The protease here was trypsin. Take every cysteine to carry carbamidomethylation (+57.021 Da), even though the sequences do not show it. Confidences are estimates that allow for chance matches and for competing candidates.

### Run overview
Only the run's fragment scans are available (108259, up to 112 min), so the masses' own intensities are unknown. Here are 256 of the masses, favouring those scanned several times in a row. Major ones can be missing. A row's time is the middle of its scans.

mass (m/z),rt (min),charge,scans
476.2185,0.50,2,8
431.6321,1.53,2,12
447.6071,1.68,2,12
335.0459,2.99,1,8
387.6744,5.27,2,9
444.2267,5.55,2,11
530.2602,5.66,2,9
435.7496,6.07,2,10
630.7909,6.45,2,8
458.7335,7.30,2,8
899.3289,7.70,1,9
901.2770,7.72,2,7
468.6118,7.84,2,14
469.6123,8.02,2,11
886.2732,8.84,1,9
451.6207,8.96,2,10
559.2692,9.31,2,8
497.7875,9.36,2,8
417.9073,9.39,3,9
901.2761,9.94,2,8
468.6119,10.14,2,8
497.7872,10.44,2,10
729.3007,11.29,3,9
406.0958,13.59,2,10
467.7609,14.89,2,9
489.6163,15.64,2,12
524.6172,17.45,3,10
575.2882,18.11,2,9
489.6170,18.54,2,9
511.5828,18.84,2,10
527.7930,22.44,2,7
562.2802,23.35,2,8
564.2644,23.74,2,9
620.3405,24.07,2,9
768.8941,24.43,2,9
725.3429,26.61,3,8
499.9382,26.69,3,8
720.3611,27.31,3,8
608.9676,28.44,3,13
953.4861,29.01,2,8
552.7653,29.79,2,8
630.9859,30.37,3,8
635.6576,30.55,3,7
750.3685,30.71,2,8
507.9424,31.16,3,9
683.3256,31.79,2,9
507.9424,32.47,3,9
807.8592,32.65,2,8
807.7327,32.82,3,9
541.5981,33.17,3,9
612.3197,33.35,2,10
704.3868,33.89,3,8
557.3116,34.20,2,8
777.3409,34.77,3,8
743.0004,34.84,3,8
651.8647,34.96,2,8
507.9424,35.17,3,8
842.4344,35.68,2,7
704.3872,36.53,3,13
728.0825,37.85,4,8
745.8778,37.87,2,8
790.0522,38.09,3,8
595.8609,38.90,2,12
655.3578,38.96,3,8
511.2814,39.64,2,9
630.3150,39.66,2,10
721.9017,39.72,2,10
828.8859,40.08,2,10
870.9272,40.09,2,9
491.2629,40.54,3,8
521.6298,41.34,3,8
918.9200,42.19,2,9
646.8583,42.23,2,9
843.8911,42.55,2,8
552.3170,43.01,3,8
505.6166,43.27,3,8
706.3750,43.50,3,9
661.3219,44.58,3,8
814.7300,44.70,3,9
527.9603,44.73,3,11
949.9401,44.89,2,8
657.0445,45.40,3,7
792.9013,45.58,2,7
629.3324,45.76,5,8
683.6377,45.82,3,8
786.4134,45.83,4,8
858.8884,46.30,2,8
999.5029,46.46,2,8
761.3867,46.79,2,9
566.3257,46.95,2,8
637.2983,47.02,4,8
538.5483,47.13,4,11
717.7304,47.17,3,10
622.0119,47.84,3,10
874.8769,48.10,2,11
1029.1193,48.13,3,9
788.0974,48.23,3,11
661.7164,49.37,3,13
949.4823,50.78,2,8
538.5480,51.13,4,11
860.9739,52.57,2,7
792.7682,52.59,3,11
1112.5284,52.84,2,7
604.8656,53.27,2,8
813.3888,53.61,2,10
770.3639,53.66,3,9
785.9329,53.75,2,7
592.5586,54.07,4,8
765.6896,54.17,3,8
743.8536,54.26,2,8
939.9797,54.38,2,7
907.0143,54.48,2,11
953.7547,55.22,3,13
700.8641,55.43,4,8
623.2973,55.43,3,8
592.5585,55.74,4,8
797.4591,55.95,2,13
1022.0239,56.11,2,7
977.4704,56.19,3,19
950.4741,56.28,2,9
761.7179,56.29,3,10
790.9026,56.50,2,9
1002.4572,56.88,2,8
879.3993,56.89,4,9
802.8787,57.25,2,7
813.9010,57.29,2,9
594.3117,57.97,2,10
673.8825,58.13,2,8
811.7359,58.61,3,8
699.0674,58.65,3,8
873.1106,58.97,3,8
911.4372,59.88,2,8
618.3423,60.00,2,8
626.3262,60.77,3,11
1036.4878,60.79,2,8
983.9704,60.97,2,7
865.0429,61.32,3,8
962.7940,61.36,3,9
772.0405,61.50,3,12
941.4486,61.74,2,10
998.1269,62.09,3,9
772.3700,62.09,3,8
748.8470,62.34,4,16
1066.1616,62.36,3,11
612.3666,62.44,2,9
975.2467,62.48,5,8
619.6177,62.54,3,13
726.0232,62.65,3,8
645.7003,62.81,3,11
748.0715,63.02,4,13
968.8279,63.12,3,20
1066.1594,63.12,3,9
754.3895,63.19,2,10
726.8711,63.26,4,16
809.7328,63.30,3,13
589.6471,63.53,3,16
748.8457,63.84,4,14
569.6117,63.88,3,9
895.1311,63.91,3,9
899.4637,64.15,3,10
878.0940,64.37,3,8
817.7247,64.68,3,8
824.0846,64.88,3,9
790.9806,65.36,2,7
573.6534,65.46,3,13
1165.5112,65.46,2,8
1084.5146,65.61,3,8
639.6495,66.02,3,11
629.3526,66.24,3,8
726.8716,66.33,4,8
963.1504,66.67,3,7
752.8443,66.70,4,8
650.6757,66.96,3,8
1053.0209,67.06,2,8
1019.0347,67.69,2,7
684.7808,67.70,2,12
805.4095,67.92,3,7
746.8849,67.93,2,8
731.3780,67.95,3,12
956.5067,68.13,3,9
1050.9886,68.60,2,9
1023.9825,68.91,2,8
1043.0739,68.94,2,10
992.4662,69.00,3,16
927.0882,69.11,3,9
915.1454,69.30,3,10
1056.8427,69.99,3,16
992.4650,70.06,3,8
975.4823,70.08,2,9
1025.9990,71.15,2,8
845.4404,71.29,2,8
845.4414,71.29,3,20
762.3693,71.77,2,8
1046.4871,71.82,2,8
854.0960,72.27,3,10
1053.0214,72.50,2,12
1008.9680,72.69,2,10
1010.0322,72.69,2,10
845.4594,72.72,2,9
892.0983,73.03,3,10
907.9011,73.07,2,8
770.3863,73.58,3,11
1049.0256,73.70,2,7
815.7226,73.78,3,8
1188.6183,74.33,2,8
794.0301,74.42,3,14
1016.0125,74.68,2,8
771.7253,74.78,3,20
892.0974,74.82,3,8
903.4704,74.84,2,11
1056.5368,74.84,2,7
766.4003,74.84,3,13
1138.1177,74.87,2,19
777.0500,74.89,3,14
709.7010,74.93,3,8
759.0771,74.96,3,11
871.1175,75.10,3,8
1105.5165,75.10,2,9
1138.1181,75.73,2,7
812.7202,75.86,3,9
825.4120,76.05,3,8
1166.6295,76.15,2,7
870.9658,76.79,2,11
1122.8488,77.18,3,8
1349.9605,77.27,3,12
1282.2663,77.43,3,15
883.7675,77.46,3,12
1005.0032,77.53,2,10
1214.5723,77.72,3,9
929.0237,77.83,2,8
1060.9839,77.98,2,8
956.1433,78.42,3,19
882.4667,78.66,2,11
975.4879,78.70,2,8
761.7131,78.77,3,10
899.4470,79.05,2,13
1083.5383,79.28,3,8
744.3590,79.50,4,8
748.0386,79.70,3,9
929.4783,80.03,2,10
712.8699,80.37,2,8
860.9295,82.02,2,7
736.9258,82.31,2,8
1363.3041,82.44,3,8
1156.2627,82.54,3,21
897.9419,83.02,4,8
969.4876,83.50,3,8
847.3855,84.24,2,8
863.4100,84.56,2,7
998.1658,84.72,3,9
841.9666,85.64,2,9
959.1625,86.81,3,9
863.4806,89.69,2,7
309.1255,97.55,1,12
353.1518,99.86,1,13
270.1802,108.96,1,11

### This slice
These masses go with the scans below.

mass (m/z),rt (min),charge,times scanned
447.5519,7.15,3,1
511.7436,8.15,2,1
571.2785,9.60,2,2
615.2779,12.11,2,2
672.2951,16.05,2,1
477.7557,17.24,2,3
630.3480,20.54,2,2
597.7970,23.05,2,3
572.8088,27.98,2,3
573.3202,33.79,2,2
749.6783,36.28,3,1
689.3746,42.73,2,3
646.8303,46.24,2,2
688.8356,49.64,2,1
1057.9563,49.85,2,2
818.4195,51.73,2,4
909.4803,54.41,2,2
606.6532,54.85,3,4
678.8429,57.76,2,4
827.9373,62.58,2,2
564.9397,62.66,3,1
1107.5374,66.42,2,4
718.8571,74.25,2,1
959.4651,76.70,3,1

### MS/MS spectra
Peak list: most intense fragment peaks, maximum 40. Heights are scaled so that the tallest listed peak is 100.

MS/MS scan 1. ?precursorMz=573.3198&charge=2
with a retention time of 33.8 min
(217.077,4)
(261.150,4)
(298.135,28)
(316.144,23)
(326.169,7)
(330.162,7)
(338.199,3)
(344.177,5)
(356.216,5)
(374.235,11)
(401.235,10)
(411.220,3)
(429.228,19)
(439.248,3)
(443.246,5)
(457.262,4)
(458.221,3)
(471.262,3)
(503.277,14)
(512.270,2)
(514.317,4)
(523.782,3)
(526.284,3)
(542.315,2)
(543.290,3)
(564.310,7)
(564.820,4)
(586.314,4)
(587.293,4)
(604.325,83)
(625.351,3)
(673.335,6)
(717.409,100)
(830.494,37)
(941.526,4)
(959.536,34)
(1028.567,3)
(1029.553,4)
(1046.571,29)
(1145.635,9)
Leading candidate: VSEIITELNK
ID confidence: almost certain, 99%
Annotated peaks: 261.150 -> y2, 374.235 -> y3, 503.277 -> y4, 604.325 -> y5, 717.409 -> y6, 830.494 -> y7, 959.536 -> y8, 1046.571 -> y9, 523.782 -> y9++, 316.144 -> b3, 429.228 -> b4, 542.315 -> b5, 586.314 -> y5-H2O, 587.293 -> y5-NH3, 941.526 -> y8-H2O, 471.262 -> y8-H2O++, 1028.567 -> y9-H2O, 1029.553 -> y9-NH3, 298.135 -> b3-H2O, 411.220 -> b4-H2O, 625.351 -> b6-H2O, 401.235 -> a4, 514.317 -> a5, 564.310 -> prec-H2O++, 1145.635 -> prec, 326.169 -> internal-ITE-H2O, 330.162 -> internal-SEI, 344.177 -> internal-ITE, 356.216 -> internal-EII, 443.246 -> internal-SEII, 457.262 -> internal-EIIT, 458.221 -> internal-TELN

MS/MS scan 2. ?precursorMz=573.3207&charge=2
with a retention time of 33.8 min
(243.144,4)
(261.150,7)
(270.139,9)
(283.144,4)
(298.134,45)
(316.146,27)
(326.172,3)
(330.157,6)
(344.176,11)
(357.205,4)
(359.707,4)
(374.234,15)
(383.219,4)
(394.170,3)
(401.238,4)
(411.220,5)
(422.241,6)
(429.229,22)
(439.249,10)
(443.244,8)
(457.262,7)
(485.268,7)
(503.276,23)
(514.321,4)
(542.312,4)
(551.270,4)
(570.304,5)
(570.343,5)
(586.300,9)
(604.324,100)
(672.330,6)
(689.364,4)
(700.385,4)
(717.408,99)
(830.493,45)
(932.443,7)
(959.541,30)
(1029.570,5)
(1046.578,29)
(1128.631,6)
Same precursor as scan 1 and at about the same time. Recurring here: that scan's y2, y3, y4, y5, y6, y7, y8 and y9.
Leading candidate: VSEIITELNK
ID confidence: almost certain, 99%
Annotated peaks: 261.150 -> y2, 374.234 -> y3, 503.276 -> y4, 604.324 -> y5, 717.408 -> y6, 830.493 -> y7, 959.541 -> y8, 1046.578 -> y9, 316.146 -> b3, 429.229 -> b4, 542.312 -> b5, 243.144 -> y2-H2O, 357.205 -> y3-NH3, 485.268 -> y4-H2O, 700.385 -> y6-NH3, 298.134 -> b3-H2O, 411.220 -> b4-H2O, 401.238 -> a4, 514.321 -> a5, 344.176 -> internal-ITE, 443.244 -> internal-SEII, 457.262 -> internal-EIIT

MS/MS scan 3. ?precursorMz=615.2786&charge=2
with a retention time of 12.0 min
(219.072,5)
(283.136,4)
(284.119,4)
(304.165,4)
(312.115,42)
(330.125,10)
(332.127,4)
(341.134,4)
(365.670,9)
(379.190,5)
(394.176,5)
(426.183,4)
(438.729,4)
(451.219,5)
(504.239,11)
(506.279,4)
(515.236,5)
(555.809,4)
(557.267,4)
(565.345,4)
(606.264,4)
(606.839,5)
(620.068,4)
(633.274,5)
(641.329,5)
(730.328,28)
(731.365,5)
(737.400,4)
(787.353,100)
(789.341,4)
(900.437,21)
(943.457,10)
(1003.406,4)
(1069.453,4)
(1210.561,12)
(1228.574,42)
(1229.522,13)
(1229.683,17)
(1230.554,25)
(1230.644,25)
Leading candidate: EAELGPEAEER
ID confidence: almost certain, 99%
Annotated peaks: 304.165 -> y2, 504.239 -> y4, 633.274 -> y5, 730.328 -> y6, 365.670 -> y6++, 787.353 -> y7, 394.176 -> y7++, 900.437 -> y8, 515.236 -> y9++, 330.125 -> b3, 312.115 -> b3-H2O, 606.264 -> prec-H2O++

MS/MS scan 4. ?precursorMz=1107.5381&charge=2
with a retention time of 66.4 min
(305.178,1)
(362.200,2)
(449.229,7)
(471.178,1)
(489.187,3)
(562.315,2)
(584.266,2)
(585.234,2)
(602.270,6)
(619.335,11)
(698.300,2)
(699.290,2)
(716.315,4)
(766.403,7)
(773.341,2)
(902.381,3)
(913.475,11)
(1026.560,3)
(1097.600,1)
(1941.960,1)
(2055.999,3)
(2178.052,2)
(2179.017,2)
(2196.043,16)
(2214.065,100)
Leading candidate: SANTDLNGENTAIFFGLSGTGK
ID confidence: almost certain, 99%
Annotated peaks: 305.178 -> y3, 362.200 -> y4, 449.229 -> y5, 562.315 -> y6, 619.335 -> y7, 766.403 -> y8, 913.475 -> y9, 1026.560 -> y10, 1097.600 -> y11, 1941.960 -> y19, 2055.999 -> y20, 489.187 -> b5, 602.270 -> b6, 716.315 -> b7, 773.341 -> b8, 902.381 -> b9, 471.178 -> b5-H2O, 584.266 -> b6-H2O, 698.300 -> b7-H2O, 699.290 -> b7-NH3

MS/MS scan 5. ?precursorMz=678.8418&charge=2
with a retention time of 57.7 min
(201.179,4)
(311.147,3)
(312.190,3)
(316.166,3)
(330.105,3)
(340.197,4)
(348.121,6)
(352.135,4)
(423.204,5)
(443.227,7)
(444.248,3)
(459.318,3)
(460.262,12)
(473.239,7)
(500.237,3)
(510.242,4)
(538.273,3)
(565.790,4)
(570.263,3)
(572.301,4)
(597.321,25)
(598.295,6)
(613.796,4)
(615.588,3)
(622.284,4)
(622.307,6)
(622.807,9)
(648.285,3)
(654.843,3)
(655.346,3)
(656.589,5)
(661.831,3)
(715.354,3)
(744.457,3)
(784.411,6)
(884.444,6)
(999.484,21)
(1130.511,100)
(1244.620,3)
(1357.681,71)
Leading candidate: LIMDTWHWVR
ID confidence: almost certain, 99%
Annotated peaks: 460.262 -> y3, 597.321 -> y4, 884.444 -> y6, 999.484 -> y7, 500.237 -> y7++, 1130.511 -> y8, 622.307 -> y9++, 473.239 -> b4, 613.796 -> y9-NH3++, 340.197 -> b3-H2O, 348.121 -> internal-MDT, 622.807 -> y9++ M+1

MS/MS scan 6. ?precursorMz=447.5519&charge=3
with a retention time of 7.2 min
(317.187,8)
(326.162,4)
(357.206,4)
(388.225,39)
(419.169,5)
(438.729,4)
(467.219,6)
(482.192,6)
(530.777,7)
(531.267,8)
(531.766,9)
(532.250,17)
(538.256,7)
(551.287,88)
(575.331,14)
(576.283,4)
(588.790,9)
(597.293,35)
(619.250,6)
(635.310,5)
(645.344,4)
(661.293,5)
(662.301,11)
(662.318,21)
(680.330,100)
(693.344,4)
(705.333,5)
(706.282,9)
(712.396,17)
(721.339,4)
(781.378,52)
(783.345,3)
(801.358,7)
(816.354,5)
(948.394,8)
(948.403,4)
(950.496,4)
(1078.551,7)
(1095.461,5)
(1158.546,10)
Leading candidate: FDQTHHSLEVK
ID confidence: almost certain, 99%
Annotated peaks: 575.331 -> y5, 712.396 -> y6, 950.496 -> y8, 1078.551 -> y9, 597.293 -> y10++, 1095.461 -> b9, 357.206 -> y3-H2O, 530.777 -> y9-H2O++, 531.267 -> y9-NH3++, 531.766 -> y9-NH3++ M+1

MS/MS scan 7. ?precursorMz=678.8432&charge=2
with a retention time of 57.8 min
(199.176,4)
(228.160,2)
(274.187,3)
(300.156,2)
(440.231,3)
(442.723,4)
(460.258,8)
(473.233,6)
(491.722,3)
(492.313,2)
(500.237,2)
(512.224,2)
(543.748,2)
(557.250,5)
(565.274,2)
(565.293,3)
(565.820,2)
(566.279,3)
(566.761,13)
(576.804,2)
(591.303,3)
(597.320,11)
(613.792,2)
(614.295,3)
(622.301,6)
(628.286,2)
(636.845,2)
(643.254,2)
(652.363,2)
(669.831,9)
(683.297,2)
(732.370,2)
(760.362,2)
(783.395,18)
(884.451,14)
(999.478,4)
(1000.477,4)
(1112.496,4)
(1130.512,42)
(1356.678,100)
The same precursor as scan 5 and at about the same time. The peaks in common include that scan's b4, y3, y4, y6, y7, y7++, y8 and y9++.
Leading candidate: LIMDTWHWVR
ID confidence: almost certain, 99%
Annotated peaks: 274.187 -> y2, 460.258 -> y3, 597.320 -> y4, 783.395 -> y5, 884.451 -> y6, 442.723 -> y6++, 999.478 -> y7, 500.237 -> y7++, 1130.512 -> y8, 622.301 -> y9++, 473.233 -> b4, 760.362 -> b6, 491.722 -> y7-NH3++, 1112.496 -> y8-H2O, 557.250 -> y8-NH3++, 613.792 -> y9-NH3++, 199.176 -> a2, 732.370 -> a6, 669.831 -> prec-H2O++, 1356.678 -> prec, 614.295 -> y9-NH3++ M+1, 1000.477 -> y7 M+1

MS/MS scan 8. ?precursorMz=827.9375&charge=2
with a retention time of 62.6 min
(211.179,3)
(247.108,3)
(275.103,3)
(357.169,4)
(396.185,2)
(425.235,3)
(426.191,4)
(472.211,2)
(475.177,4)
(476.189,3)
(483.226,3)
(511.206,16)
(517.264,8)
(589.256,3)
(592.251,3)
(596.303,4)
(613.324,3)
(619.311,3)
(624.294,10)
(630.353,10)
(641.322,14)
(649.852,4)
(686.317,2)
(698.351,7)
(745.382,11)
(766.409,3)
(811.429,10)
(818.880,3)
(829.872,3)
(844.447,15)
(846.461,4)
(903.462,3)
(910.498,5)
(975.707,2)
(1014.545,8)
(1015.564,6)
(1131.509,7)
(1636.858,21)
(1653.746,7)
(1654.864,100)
Leading candidate: LGGENGIGIVDIVENR
ID confidence: highly likely, 90%
Annotated peaks: 517.264 -> y4, 630.353 -> y5, 745.382 -> y6, 844.447 -> y7, 1014.545 -> y9, 649.852 -> y12++, 357.169 -> b4, 641.322 -> b7, 698.351 -> b8, 811.429 -> b9, 910.498 -> b10, 613.324 -> y5-NH3, 511.206 -> b6-NH3, 624.294 -> b7-NH3, 1654.864 -> prec

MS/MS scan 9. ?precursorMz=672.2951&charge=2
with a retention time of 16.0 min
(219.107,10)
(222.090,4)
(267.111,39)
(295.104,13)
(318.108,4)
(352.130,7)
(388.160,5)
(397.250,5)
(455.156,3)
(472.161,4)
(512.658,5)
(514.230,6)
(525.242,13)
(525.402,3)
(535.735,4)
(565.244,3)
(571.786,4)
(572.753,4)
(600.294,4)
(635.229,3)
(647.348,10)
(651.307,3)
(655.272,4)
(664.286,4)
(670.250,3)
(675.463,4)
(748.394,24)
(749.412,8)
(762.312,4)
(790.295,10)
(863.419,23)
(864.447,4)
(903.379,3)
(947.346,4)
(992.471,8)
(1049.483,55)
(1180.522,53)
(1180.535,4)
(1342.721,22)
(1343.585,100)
Leading candidate: YMGEDTSYHIK
ID confidence: almost certain, 99%
Annotated peaks: 397.250 -> y3, 647.348 -> y5, 748.394 -> y6, 863.419 -> y7, 992.471 -> y8, 1049.483 -> y9, 525.242 -> y9++, 1180.535 -> y10, 295.104 -> b2, 352.130 -> b3, 947.346 -> b8, 267.111 -> a2, 1343.585 -> prec, 318.108 -> internal-MGE, 388.160 -> internal-SYH

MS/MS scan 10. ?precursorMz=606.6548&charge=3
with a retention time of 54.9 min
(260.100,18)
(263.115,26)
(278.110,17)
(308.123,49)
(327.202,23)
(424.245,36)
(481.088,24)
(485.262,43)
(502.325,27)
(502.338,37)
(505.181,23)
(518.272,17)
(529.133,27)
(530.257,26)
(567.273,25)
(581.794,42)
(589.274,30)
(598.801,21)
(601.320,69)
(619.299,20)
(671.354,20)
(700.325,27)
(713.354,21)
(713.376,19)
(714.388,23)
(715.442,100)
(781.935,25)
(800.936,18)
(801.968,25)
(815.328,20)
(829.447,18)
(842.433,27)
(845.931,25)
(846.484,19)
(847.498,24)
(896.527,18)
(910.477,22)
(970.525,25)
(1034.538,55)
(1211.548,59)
Leading candidate: KENLDIAGMMNVLNKK
ID confidence: highly likely, 90%
Annotated peaks: 502.338 -> y4, 715.442 -> y6, 846.484 -> y7, 1034.538 -> y9, 485.262 -> b4, 713.376 -> b6, 829.447 -> y7-NH3, 601.320 -> y11-NH3++, 327.202 -> internal-NVL

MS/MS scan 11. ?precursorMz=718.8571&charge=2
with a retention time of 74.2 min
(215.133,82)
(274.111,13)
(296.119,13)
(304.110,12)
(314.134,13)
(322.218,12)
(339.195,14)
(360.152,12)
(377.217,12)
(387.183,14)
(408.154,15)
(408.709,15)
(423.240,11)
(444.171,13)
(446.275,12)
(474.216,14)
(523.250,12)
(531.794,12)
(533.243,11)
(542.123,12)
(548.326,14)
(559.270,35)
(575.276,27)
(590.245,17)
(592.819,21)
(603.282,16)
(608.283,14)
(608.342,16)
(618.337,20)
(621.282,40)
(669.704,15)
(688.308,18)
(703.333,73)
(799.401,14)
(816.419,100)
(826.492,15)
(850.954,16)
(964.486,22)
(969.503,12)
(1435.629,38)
Leading candidate: IPSYNQLFSGDPV
ID confidence: highly likely, 90%
Annotated peaks: 387.183 -> y4, 474.216 -> y5, 621.282 -> y6, 575.276 -> b5, 703.333 -> b6, 816.419 -> b7

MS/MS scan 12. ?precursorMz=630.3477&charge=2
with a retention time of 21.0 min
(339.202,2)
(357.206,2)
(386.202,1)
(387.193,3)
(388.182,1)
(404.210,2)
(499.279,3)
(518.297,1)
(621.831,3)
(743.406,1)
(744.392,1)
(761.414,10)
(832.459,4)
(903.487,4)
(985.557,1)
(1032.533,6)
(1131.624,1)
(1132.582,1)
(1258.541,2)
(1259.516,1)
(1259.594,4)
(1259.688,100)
Leading candidate: KVEAAPFLQEK
ID confidence: almost certain, 99%
Annotated peaks: 404.210 -> y3, 761.414 -> y6, 832.459 -> y7, 903.487 -> y8, 1032.533 -> y9, 357.206 -> b3, 499.279 -> b5, 743.406 -> b7, 386.202 -> y3-H2O, 387.193 -> y3-NH3, 744.392 -> y6-NH3, 339.202 -> b3-H2O, 621.831 -> prec-NH3++, 1259.688 -> prec

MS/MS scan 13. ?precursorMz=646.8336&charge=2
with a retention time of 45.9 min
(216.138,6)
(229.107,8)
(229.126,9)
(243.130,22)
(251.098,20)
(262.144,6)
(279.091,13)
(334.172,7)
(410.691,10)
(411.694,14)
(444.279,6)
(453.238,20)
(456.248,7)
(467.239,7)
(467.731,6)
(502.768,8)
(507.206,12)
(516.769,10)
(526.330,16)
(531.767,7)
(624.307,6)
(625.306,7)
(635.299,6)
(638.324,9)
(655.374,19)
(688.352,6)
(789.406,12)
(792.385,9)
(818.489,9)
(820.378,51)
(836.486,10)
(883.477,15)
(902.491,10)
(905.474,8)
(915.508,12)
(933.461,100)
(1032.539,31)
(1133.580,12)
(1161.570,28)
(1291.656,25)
Leading candidate: YDVEKGQIVEL
ID confidence: almost certain, 99%
Annotated peaks: 915.508 -> y8, 507.206 -> b4, 635.299 -> b5, 820.378 -> b7, 410.691 -> b7++, 933.461 -> b8, 467.239 -> b8++, 516.769 -> b9++, 1161.570 -> b10, 243.130 -> y2-H2O, 251.098 -> a2, 792.385 -> a7, 1133.580 -> a10, 638.324 -> prec-NH3++

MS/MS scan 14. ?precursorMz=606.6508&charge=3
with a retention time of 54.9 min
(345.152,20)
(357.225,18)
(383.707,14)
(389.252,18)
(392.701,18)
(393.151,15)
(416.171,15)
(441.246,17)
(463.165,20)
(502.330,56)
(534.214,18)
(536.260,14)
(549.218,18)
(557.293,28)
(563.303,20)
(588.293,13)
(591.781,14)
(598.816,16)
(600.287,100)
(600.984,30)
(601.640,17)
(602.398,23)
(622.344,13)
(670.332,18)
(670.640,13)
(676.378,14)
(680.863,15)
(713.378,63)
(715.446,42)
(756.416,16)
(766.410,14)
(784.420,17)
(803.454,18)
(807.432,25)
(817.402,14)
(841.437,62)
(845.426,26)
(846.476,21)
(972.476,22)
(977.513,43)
The same precursor as scan 10 and at about the same time. The peaks in common include scan 10's b6, y4, y6 and y7.
Leading candidate: KENLDIAGMMNVLNKK
ID confidence: almost certain, 99%
Annotated peaks: 389.252 -> y3, 502.330 -> y4, 715.446 -> y6, 846.476 -> y7, 977.513 -> y8, 845.426 -> y15++, 600.287 -> b5, 713.378 -> b6, 784.420 -> b7, 841.437 -> b8, 972.476 -> b9, 766.410 -> b7-H2O, 383.707 -> b7-H2O++, 756.416 -> a7, 600.984 -> prec-NH3+++, 441.246 -> internal-NVLN

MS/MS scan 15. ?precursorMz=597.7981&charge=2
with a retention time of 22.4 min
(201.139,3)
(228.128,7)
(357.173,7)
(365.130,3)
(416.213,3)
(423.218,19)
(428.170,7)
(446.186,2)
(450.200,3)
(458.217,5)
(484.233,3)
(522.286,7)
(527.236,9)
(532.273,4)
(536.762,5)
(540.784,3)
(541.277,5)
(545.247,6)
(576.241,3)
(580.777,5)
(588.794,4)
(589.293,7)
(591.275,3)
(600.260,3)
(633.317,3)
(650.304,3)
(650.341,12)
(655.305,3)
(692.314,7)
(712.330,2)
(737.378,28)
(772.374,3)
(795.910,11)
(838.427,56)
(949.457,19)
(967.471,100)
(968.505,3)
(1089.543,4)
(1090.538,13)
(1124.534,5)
Leading candidate: NIETSQVFEK
ID confidence: almost certain, 99%
Annotated peaks: 423.218 -> y3, 522.286 -> y4, 650.341 -> y5, 737.378 -> y6, 838.427 -> y7, 967.471 -> y8, 484.233 -> y8++, 540.784 -> y9++, 228.128 -> b2, 357.173 -> b3, 458.217 -> b4, 545.247 -> b5, 772.374 -> b7, 633.317 -> y5-NH3, 949.457 -> y8-H2O, 532.273 -> y9-NH3++, 527.236 -> b5-H2O, 655.305 -> b6-H2O, 588.794 -> prec-H2O++, 589.293 -> prec-NH3++, 446.186 -> internal-ETSQ

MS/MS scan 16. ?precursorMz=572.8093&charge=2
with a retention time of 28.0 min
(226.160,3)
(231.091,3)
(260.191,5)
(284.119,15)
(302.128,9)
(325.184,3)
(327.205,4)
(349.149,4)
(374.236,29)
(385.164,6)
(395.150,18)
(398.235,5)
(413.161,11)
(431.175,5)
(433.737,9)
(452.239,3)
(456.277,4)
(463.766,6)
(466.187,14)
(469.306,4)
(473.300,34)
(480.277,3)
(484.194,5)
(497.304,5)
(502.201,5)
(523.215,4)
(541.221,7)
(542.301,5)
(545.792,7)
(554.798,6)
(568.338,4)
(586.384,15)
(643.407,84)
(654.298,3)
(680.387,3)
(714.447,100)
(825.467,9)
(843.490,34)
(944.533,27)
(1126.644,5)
Leading candidate: EATEAGLVNLK
ID confidence: almost certain, 99%
Annotated peaks: 260.191 -> y2, 374.236 -> y3, 473.300 -> y4, 586.384 -> y5, 643.407 -> y6, 714.447 -> y7, 843.490 -> y8, 944.533 -> y9, 302.128 -> b3, 431.175 -> b4, 502.201 -> b5, 456.277 -> y4-NH3, 825.467 -> y8-H2O, 463.766 -> y9-H2O++, 284.119 -> b3-H2O, 413.161 -> b4-H2O, 484.194 -> b5-H2O, 541.221 -> b6-H2O, 654.298 -> b7-H2O

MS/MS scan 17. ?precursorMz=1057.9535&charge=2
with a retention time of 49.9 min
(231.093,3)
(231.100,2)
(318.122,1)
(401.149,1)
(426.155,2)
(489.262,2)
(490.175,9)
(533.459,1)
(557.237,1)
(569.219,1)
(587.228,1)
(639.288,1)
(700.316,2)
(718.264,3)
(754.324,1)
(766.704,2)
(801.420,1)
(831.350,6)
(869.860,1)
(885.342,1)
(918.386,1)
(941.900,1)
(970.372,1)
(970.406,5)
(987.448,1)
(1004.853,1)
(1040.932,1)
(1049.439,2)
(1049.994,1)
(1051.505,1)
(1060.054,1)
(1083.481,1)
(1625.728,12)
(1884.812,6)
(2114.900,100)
Leading candidate: TESGDPMLSNIESDEEYAK
ID confidence: almost certain, 99%
Annotated peaks: 639.288 -> y5, 754.324 -> y6, 970.406 -> y8, 1083.481 -> y9, 1625.728 -> y14, 1884.812 -> y17, 231.100 -> b2, 490.175 -> b5, 587.228 -> b6, 718.264 -> b7, 831.350 -> b8, 918.386 -> b9, 569.219 -> b6-H2O, 1049.439 -> prec-NH3++, 2114.900 -> prec, 401.149 -> internal-GDPM

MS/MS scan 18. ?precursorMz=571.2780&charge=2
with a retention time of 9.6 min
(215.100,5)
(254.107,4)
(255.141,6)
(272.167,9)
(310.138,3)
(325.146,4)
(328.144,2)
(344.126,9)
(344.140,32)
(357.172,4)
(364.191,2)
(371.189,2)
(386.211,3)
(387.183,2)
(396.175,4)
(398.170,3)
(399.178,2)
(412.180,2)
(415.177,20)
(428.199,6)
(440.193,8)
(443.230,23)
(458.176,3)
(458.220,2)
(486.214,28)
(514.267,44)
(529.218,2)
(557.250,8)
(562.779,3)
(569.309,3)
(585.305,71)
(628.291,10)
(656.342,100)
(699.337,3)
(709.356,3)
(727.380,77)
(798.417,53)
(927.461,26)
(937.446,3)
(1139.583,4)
Leading candidate: DDIAAATAEHK
ID confidence: about even, 55%
Lower-ranked matches: something else - about even, 45%
Annotated peaks: 585.305 -> y5, 656.342 -> y6, 727.380 -> y7, 364.191 -> y7++, 798.417 -> y8, 344.140 -> b3, 415.177 -> b4, 486.214 -> b5, 557.250 -> b6, 709.356 -> y7-H2O

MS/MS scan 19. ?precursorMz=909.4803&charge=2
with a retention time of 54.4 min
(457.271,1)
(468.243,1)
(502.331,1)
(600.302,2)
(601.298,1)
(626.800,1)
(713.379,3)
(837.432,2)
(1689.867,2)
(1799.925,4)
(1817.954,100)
The same neutral mass as scan 14, in a different charge state and at about the same time. Shared peaks include that scan's b5, b6 and y4.
Leading candidate: KENLDIAGMMNVLNKK
ID confidence: highly likely, 90%
Annotated peaks: 502.331 -> y4, 1689.867 -> y15, 600.302 -> b5, 713.379 -> b6, 468.243 -> b4-NH3, 1817.954 -> prec

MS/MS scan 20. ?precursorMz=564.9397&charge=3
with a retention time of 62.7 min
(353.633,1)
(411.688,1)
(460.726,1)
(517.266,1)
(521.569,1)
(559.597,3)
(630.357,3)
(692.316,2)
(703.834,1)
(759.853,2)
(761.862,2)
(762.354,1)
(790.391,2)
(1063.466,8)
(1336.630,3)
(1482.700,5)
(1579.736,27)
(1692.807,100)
Leading candidate: LGGENGIGIVDIVENR with a calcium ion in place of two protons (+37.947 Da); the site is not settled
ID confidence: about even, 40%
Lower-ranked matches: something else - about even, 60%
Annotated peaks: 517.266 -> y4, 630.357 -> y5, 1336.630 -> y12, 761.862 -> y14++, 1579.736 -> y15, 1063.466 -> b11, 1692.807 -> prec

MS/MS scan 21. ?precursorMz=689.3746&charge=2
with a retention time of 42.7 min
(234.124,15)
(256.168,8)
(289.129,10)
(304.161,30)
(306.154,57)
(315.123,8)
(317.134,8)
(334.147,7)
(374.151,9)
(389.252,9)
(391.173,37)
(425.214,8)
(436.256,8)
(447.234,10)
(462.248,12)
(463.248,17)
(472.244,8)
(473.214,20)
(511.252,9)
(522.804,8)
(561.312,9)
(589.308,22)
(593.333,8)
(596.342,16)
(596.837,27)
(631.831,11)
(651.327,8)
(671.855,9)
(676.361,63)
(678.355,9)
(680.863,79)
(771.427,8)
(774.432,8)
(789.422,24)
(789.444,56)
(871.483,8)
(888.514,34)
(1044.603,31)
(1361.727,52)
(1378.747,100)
Leading candidate: WFGVVLSAENKK
ID confidence: almost certain, 99%
Annotated peaks: 389.252 -> y3, 676.361 -> y6, 789.444 -> y7, 888.514 -> y8, 1044.603 -> y10, 522.804 -> y10++, 596.342 -> y11++, 391.173 -> b3, 589.308 -> b5, 789.422 -> b7, 871.483 -> y8-NH3, 436.256 -> y8-NH3++, 771.427 -> b7-H2O, 306.154 -> a2, 680.863 -> prec-NH3++

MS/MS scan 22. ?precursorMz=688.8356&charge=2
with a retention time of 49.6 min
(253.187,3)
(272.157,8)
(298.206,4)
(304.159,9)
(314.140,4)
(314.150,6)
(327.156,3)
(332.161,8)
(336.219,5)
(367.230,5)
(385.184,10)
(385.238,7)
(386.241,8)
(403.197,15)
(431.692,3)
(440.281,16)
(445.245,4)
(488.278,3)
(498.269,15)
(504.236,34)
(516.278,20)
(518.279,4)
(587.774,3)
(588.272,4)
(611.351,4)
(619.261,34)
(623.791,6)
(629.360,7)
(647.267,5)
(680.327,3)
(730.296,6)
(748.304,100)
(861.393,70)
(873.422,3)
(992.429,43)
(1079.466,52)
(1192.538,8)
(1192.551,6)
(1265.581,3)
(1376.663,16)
Leading candidate: IALSMIEDAEER
ID confidence: almost certain, 99%
Annotated peaks: 304.159 -> y2, 504.236 -> y4, 619.261 -> y5, 748.304 -> y6, 861.393 -> y7, 992.429 -> y8, 1079.466 -> y9, 1192.551 -> y10, 298.206 -> b3, 385.238 -> b4, 516.278 -> b5, 629.360 -> b6, 873.422 -> b8, 730.296 -> y6-H2O, 587.774 -> y10-H2O++, 588.272 -> y10-NH3++, 623.791 -> y11-NH3++, 367.230 -> b4-H2O, 498.269 -> b5-H2O, 611.351 -> b6-H2O, 680.327 -> prec-NH3++, 1376.663 -> prec, 272.157 -> internal-ALS, 314.150 -> internal-LSM-H2O, 332.161 -> internal-LSM, 403.197 -> internal-ALSM, 445.245 -> internal-LSMI

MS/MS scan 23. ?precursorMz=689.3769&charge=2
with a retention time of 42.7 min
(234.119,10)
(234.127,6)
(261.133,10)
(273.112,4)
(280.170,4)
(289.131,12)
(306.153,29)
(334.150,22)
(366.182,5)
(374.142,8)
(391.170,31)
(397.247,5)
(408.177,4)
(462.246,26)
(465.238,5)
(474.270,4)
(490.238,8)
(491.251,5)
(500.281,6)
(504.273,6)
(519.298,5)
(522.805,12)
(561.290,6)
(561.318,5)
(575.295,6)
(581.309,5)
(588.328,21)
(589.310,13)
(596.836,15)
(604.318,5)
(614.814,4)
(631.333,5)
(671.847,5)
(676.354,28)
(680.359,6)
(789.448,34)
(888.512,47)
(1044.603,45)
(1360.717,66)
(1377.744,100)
The same precursor as scan 21 and at about the same time. The peaks in common include that scan's b3, b5, y6, y7, y8, y10 and y10++.
Leading candidate: WFGVVLSAENKK
ID confidence: highly likely, 90%
Annotated peaks: 676.354 -> y6, 789.448 -> y7, 888.512 -> y8, 1044.603 -> y10, 522.805 -> y10++, 334.150 -> b2, 391.170 -> b3, 490.238 -> b4, 589.310 -> b5, 500.281 -> y4-H2O, 306.153 -> a2, 462.246 -> a4, 561.318 -> a5, 680.359 -> prec-H2O++, 1377.744 -> prec

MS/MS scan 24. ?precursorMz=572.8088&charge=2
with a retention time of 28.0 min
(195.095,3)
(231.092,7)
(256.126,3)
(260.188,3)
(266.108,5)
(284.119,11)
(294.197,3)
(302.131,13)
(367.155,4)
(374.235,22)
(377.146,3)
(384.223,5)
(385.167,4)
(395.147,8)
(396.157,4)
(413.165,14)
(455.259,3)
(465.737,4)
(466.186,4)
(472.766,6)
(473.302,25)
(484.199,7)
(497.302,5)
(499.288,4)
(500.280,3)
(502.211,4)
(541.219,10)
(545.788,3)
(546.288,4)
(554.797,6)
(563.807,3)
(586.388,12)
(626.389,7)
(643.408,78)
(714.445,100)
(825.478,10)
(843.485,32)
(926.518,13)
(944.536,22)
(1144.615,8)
The same precursor as scan 16 and at about the same time. Shared peaks include scan 16's b5, y3, y4, y5, y6, y7, y8 and y9.
Leading candidate: EATEAGLVNLK
ID confidence: almost certain, 99%
Annotated peaks: 374.235 -> y3, 473.302 -> y4, 586.388 -> y5, 643.408 -> y6, 714.445 -> y7, 843.485 -> y8, 944.536 -> y9, 472.766 -> y9++, 302.131 -> b3, 502.211 -> b5, 626.389 -> y6-NH3, 825.478 -> y8-H2O, 926.518 -> y9-H2O, 499.288 -> y10-H2O++, 284.119 -> b3-H2O, 413.165 -> b4-H2O, 484.199 -> b5-H2O, 541.219 -> b6-H2O, 563.807 -> prec-H2O++, 1144.615 -> prec, 384.223 -> internal-GLVN

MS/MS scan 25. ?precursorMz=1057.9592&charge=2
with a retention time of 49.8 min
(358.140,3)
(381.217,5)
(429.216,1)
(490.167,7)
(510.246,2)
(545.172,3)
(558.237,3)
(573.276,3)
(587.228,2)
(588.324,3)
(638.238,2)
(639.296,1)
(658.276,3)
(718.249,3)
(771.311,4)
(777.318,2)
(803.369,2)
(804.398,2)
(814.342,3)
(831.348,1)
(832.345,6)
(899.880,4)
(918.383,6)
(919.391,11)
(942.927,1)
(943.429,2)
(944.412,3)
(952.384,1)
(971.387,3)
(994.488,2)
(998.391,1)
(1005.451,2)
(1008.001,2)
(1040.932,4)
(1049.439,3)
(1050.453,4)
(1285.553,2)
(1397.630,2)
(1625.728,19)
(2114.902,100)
Same precursor as scan 17 and at about the same time. The peaks in common include that scan's b6, b8, b9, y5 and y14.
Leading candidate: TESGDPMLSNIESDEEYAK
ID confidence: highly likely, 90%
Annotated peaks: 381.217 -> y3, 639.296 -> y5, 1397.630 -> y12, 1625.728 -> y14, 587.228 -> b6, 831.348 -> b8, 918.383 -> b9, 952.384 -> y8-H2O, 1049.439 -> prec-NH3++, 2114.902 -> prec

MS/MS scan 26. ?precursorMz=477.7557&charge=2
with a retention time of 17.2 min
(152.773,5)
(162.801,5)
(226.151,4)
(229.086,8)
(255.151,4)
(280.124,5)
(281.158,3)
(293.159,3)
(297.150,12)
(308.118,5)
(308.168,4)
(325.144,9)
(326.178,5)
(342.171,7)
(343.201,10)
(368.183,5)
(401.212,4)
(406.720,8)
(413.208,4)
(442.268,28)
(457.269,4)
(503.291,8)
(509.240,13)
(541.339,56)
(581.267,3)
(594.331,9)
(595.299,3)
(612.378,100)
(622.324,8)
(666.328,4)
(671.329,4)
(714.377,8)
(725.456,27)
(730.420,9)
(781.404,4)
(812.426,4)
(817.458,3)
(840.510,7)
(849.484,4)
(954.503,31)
Leading candidate: HSLNGLWK
ID confidence: highly likely, 90%
Annotated peaks: 503.291 -> y4, 730.420 -> y6, 509.240 -> b5, 622.324 -> b6, 594.331 -> a6, 954.503 -> prec

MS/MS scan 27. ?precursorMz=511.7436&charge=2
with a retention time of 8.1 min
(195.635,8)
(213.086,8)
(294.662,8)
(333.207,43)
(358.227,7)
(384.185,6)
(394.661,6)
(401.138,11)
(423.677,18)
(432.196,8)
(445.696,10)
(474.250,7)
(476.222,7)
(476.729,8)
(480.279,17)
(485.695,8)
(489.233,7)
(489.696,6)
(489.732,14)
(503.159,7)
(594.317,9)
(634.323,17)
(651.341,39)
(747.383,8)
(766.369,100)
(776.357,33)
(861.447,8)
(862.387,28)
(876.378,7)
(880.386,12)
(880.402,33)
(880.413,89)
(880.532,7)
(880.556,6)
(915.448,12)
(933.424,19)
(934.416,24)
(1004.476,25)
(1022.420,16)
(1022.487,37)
Leading candidate: AANDGNFSVK
ID confidence: almost certain, 99%
Annotated peaks: 333.207 -> y3, 480.279 -> y4, 594.317 -> y5, 651.341 -> y6, 766.369 -> y7, 880.413 -> y8, 476.222 -> y9++, 876.378 -> b9, 634.323 -> y6-NH3, 862.387 -> y8-H2O, 432.196 -> y8-NH3++, 933.424 -> y9-H2O, 934.416 -> y9-NH3, 1022.487 -> prec, 401.138 -> internal-NDGN

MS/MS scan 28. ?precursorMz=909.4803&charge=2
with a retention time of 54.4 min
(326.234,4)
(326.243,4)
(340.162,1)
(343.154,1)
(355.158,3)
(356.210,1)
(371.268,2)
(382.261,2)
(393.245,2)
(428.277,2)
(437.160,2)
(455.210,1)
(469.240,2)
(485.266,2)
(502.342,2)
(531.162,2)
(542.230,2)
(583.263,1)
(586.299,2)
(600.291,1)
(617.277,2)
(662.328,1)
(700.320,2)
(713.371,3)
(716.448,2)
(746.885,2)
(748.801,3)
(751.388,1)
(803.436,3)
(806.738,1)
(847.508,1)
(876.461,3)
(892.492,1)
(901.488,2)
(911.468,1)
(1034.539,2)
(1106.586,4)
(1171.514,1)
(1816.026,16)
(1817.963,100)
Same neutral mass as scan 10, in a different charge state and at about the same time. Shared peaks include scan 10's b4, b6 and y9.
Leading candidate: KENLDIAGMMNVLNKK
ID confidence: highly likely, 90%
Annotated peaks: 1034.539 -> y9, 485.266 -> b4, 600.291 -> b5, 713.371 -> b6, 355.158 -> b3-NH3, 583.263 -> b5-NH3

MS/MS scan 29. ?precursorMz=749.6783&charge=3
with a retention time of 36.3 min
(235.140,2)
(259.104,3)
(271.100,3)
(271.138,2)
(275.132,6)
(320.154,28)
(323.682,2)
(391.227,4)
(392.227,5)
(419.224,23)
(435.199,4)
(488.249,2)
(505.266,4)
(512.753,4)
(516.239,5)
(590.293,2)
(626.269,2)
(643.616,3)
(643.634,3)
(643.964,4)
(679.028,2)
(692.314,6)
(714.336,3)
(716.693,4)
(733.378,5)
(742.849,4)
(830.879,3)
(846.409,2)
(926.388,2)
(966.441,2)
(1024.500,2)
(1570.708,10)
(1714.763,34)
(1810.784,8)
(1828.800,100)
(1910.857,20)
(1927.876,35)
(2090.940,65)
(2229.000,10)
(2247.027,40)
Leading candidate: (+43.01)-GLYVGGSSGECIYQSVEDRK
ID confidence: less likely, 30%
Lower-ranked matches: something else - more likely than not, 70%
Annotated peaks: 323.682 -> y5++, 733.378 -> y6, 1024.500 -> y8, 512.753 -> y8++, 1570.708 -> y13, 1714.763 -> y15, 590.293 -> b6, 2247.027 -> prec

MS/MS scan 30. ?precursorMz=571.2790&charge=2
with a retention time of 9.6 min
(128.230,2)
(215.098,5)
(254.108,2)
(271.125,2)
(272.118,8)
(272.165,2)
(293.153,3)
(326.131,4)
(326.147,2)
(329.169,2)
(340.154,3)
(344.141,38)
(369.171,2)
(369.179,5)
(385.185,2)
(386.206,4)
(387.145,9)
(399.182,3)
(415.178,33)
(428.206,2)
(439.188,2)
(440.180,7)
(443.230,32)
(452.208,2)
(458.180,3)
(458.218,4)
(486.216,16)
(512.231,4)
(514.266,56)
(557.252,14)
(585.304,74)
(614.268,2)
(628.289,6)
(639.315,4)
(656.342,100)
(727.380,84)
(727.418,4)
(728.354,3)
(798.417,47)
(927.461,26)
Leading candidate: DDIAAATAEHK
ID confidence: less likely, 25%
Lower-ranked matches: something else - more likely than not, 75%
Annotated peaks: 585.304 -> y5, 293.153 -> y5++, 656.342 -> y6, 727.380 -> y7, 798.417 -> y8, 344.141 -> b3, 415.178 -> b4, 486.216 -> b5, 557.252 -> b6, 639.315 -> y6-NH3, 326.131 -> b3-H2O

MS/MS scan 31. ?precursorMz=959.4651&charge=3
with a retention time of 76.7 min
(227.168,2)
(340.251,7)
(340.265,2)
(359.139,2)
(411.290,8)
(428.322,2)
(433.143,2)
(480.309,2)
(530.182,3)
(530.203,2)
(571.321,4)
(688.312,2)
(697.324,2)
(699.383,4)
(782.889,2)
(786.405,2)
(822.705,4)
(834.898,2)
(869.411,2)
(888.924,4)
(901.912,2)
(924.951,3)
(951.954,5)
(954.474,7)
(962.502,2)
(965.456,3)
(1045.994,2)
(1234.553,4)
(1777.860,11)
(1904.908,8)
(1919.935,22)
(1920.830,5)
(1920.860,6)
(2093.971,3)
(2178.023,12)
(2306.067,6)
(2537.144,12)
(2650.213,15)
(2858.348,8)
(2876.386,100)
Leading candidate: LLIACQSGEGAPDMADIEIGHYGAFLK
ID confidence: highly likely, 90%
Annotated peaks: 782.889 -> y14++, 888.924 -> y16++, 1904.908 -> y18, 1045.994 -> y20++, 2178.023 -> y21, 2306.067 -> y22, 2537.144 -> y24, 2650.213 -> y25, 340.265 -> b3, 411.290 -> b4, 571.321 -> b5, 699.383 -> b6, 786.405 -> b7, 954.474 -> b9-H2O, 2876.386 -> prec

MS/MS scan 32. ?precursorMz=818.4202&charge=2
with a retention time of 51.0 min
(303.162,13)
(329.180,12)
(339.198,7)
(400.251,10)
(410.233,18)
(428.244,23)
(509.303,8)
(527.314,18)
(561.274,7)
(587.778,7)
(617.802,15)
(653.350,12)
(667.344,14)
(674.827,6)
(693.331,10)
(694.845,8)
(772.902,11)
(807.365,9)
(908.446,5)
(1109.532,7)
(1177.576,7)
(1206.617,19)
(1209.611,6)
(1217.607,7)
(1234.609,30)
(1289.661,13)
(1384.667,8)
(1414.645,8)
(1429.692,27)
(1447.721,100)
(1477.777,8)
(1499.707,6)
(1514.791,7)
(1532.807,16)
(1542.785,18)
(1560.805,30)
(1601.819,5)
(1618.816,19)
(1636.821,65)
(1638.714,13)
Leading candidate: ASIGVVGNGDHNLVNIG
ID confidence: almost certain, 99%
Annotated peaks: 303.162 -> y3, 1109.532 -> y11, 1477.777 -> y15, 329.180 -> b4, 428.244 -> b5, 527.314 -> b6, 561.274 -> b12++, 1234.609 -> b13, 617.802 -> b13++, 667.344 -> b14++, 1447.721 -> b15, 1560.805 -> b16, 1289.661 -> y13-H2O, 410.233 -> b5-H2O, 509.303 -> b6-H2O, 1217.607 -> b13-NH3, 1429.692 -> b15-H2O, 1542.785 -> b16-H2O, 400.251 -> a5, 1206.617 -> a13, 1532.807 -> a16

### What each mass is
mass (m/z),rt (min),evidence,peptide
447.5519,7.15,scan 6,FDQTHHSLEVK
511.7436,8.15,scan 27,AANDGNFSVK
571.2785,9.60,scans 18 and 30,DDIAAATAEHK (uncertain)
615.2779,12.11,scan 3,EAELGPEAEER
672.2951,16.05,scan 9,YMGEDTSYHIK
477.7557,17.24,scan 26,HSLNGLWK
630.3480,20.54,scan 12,KVEAAPFLQEK
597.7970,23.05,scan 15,NIETSQVFEK
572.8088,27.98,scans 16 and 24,EATEAGLVNLK
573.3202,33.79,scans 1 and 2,VSEIITELNK
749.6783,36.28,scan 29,(+43.01)-GLYVGGSSGECIYQSVEDRK (only a guess)
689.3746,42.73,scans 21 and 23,WFGVVLSAENKK
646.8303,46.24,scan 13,YDVEKGQIVEL
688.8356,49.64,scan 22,IALSMIEDAEER
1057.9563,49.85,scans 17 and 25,TESGDPMLSNIESDEEYAK
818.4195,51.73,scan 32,ASIGVVGNGDHNLVNIG
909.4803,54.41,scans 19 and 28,KENLDIAGMMNVLNKK
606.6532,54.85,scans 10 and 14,KENLDIAGMMNVLNKK
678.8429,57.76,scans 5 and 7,LIMDTWHWVR
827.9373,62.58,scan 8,LGGENGIGIVDIVENR
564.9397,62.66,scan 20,LGGENGIGIVDIVENR with a calcium ion in place of two protons (+37.947 Da); the site is not settled (only a guess)
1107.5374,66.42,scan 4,SANTDLNGENTAIFFGLSGTGK
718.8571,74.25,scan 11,IPSYNQLFSGDPV
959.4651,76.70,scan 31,LLIACQSGEGAPDMADIEIGHYGAFLK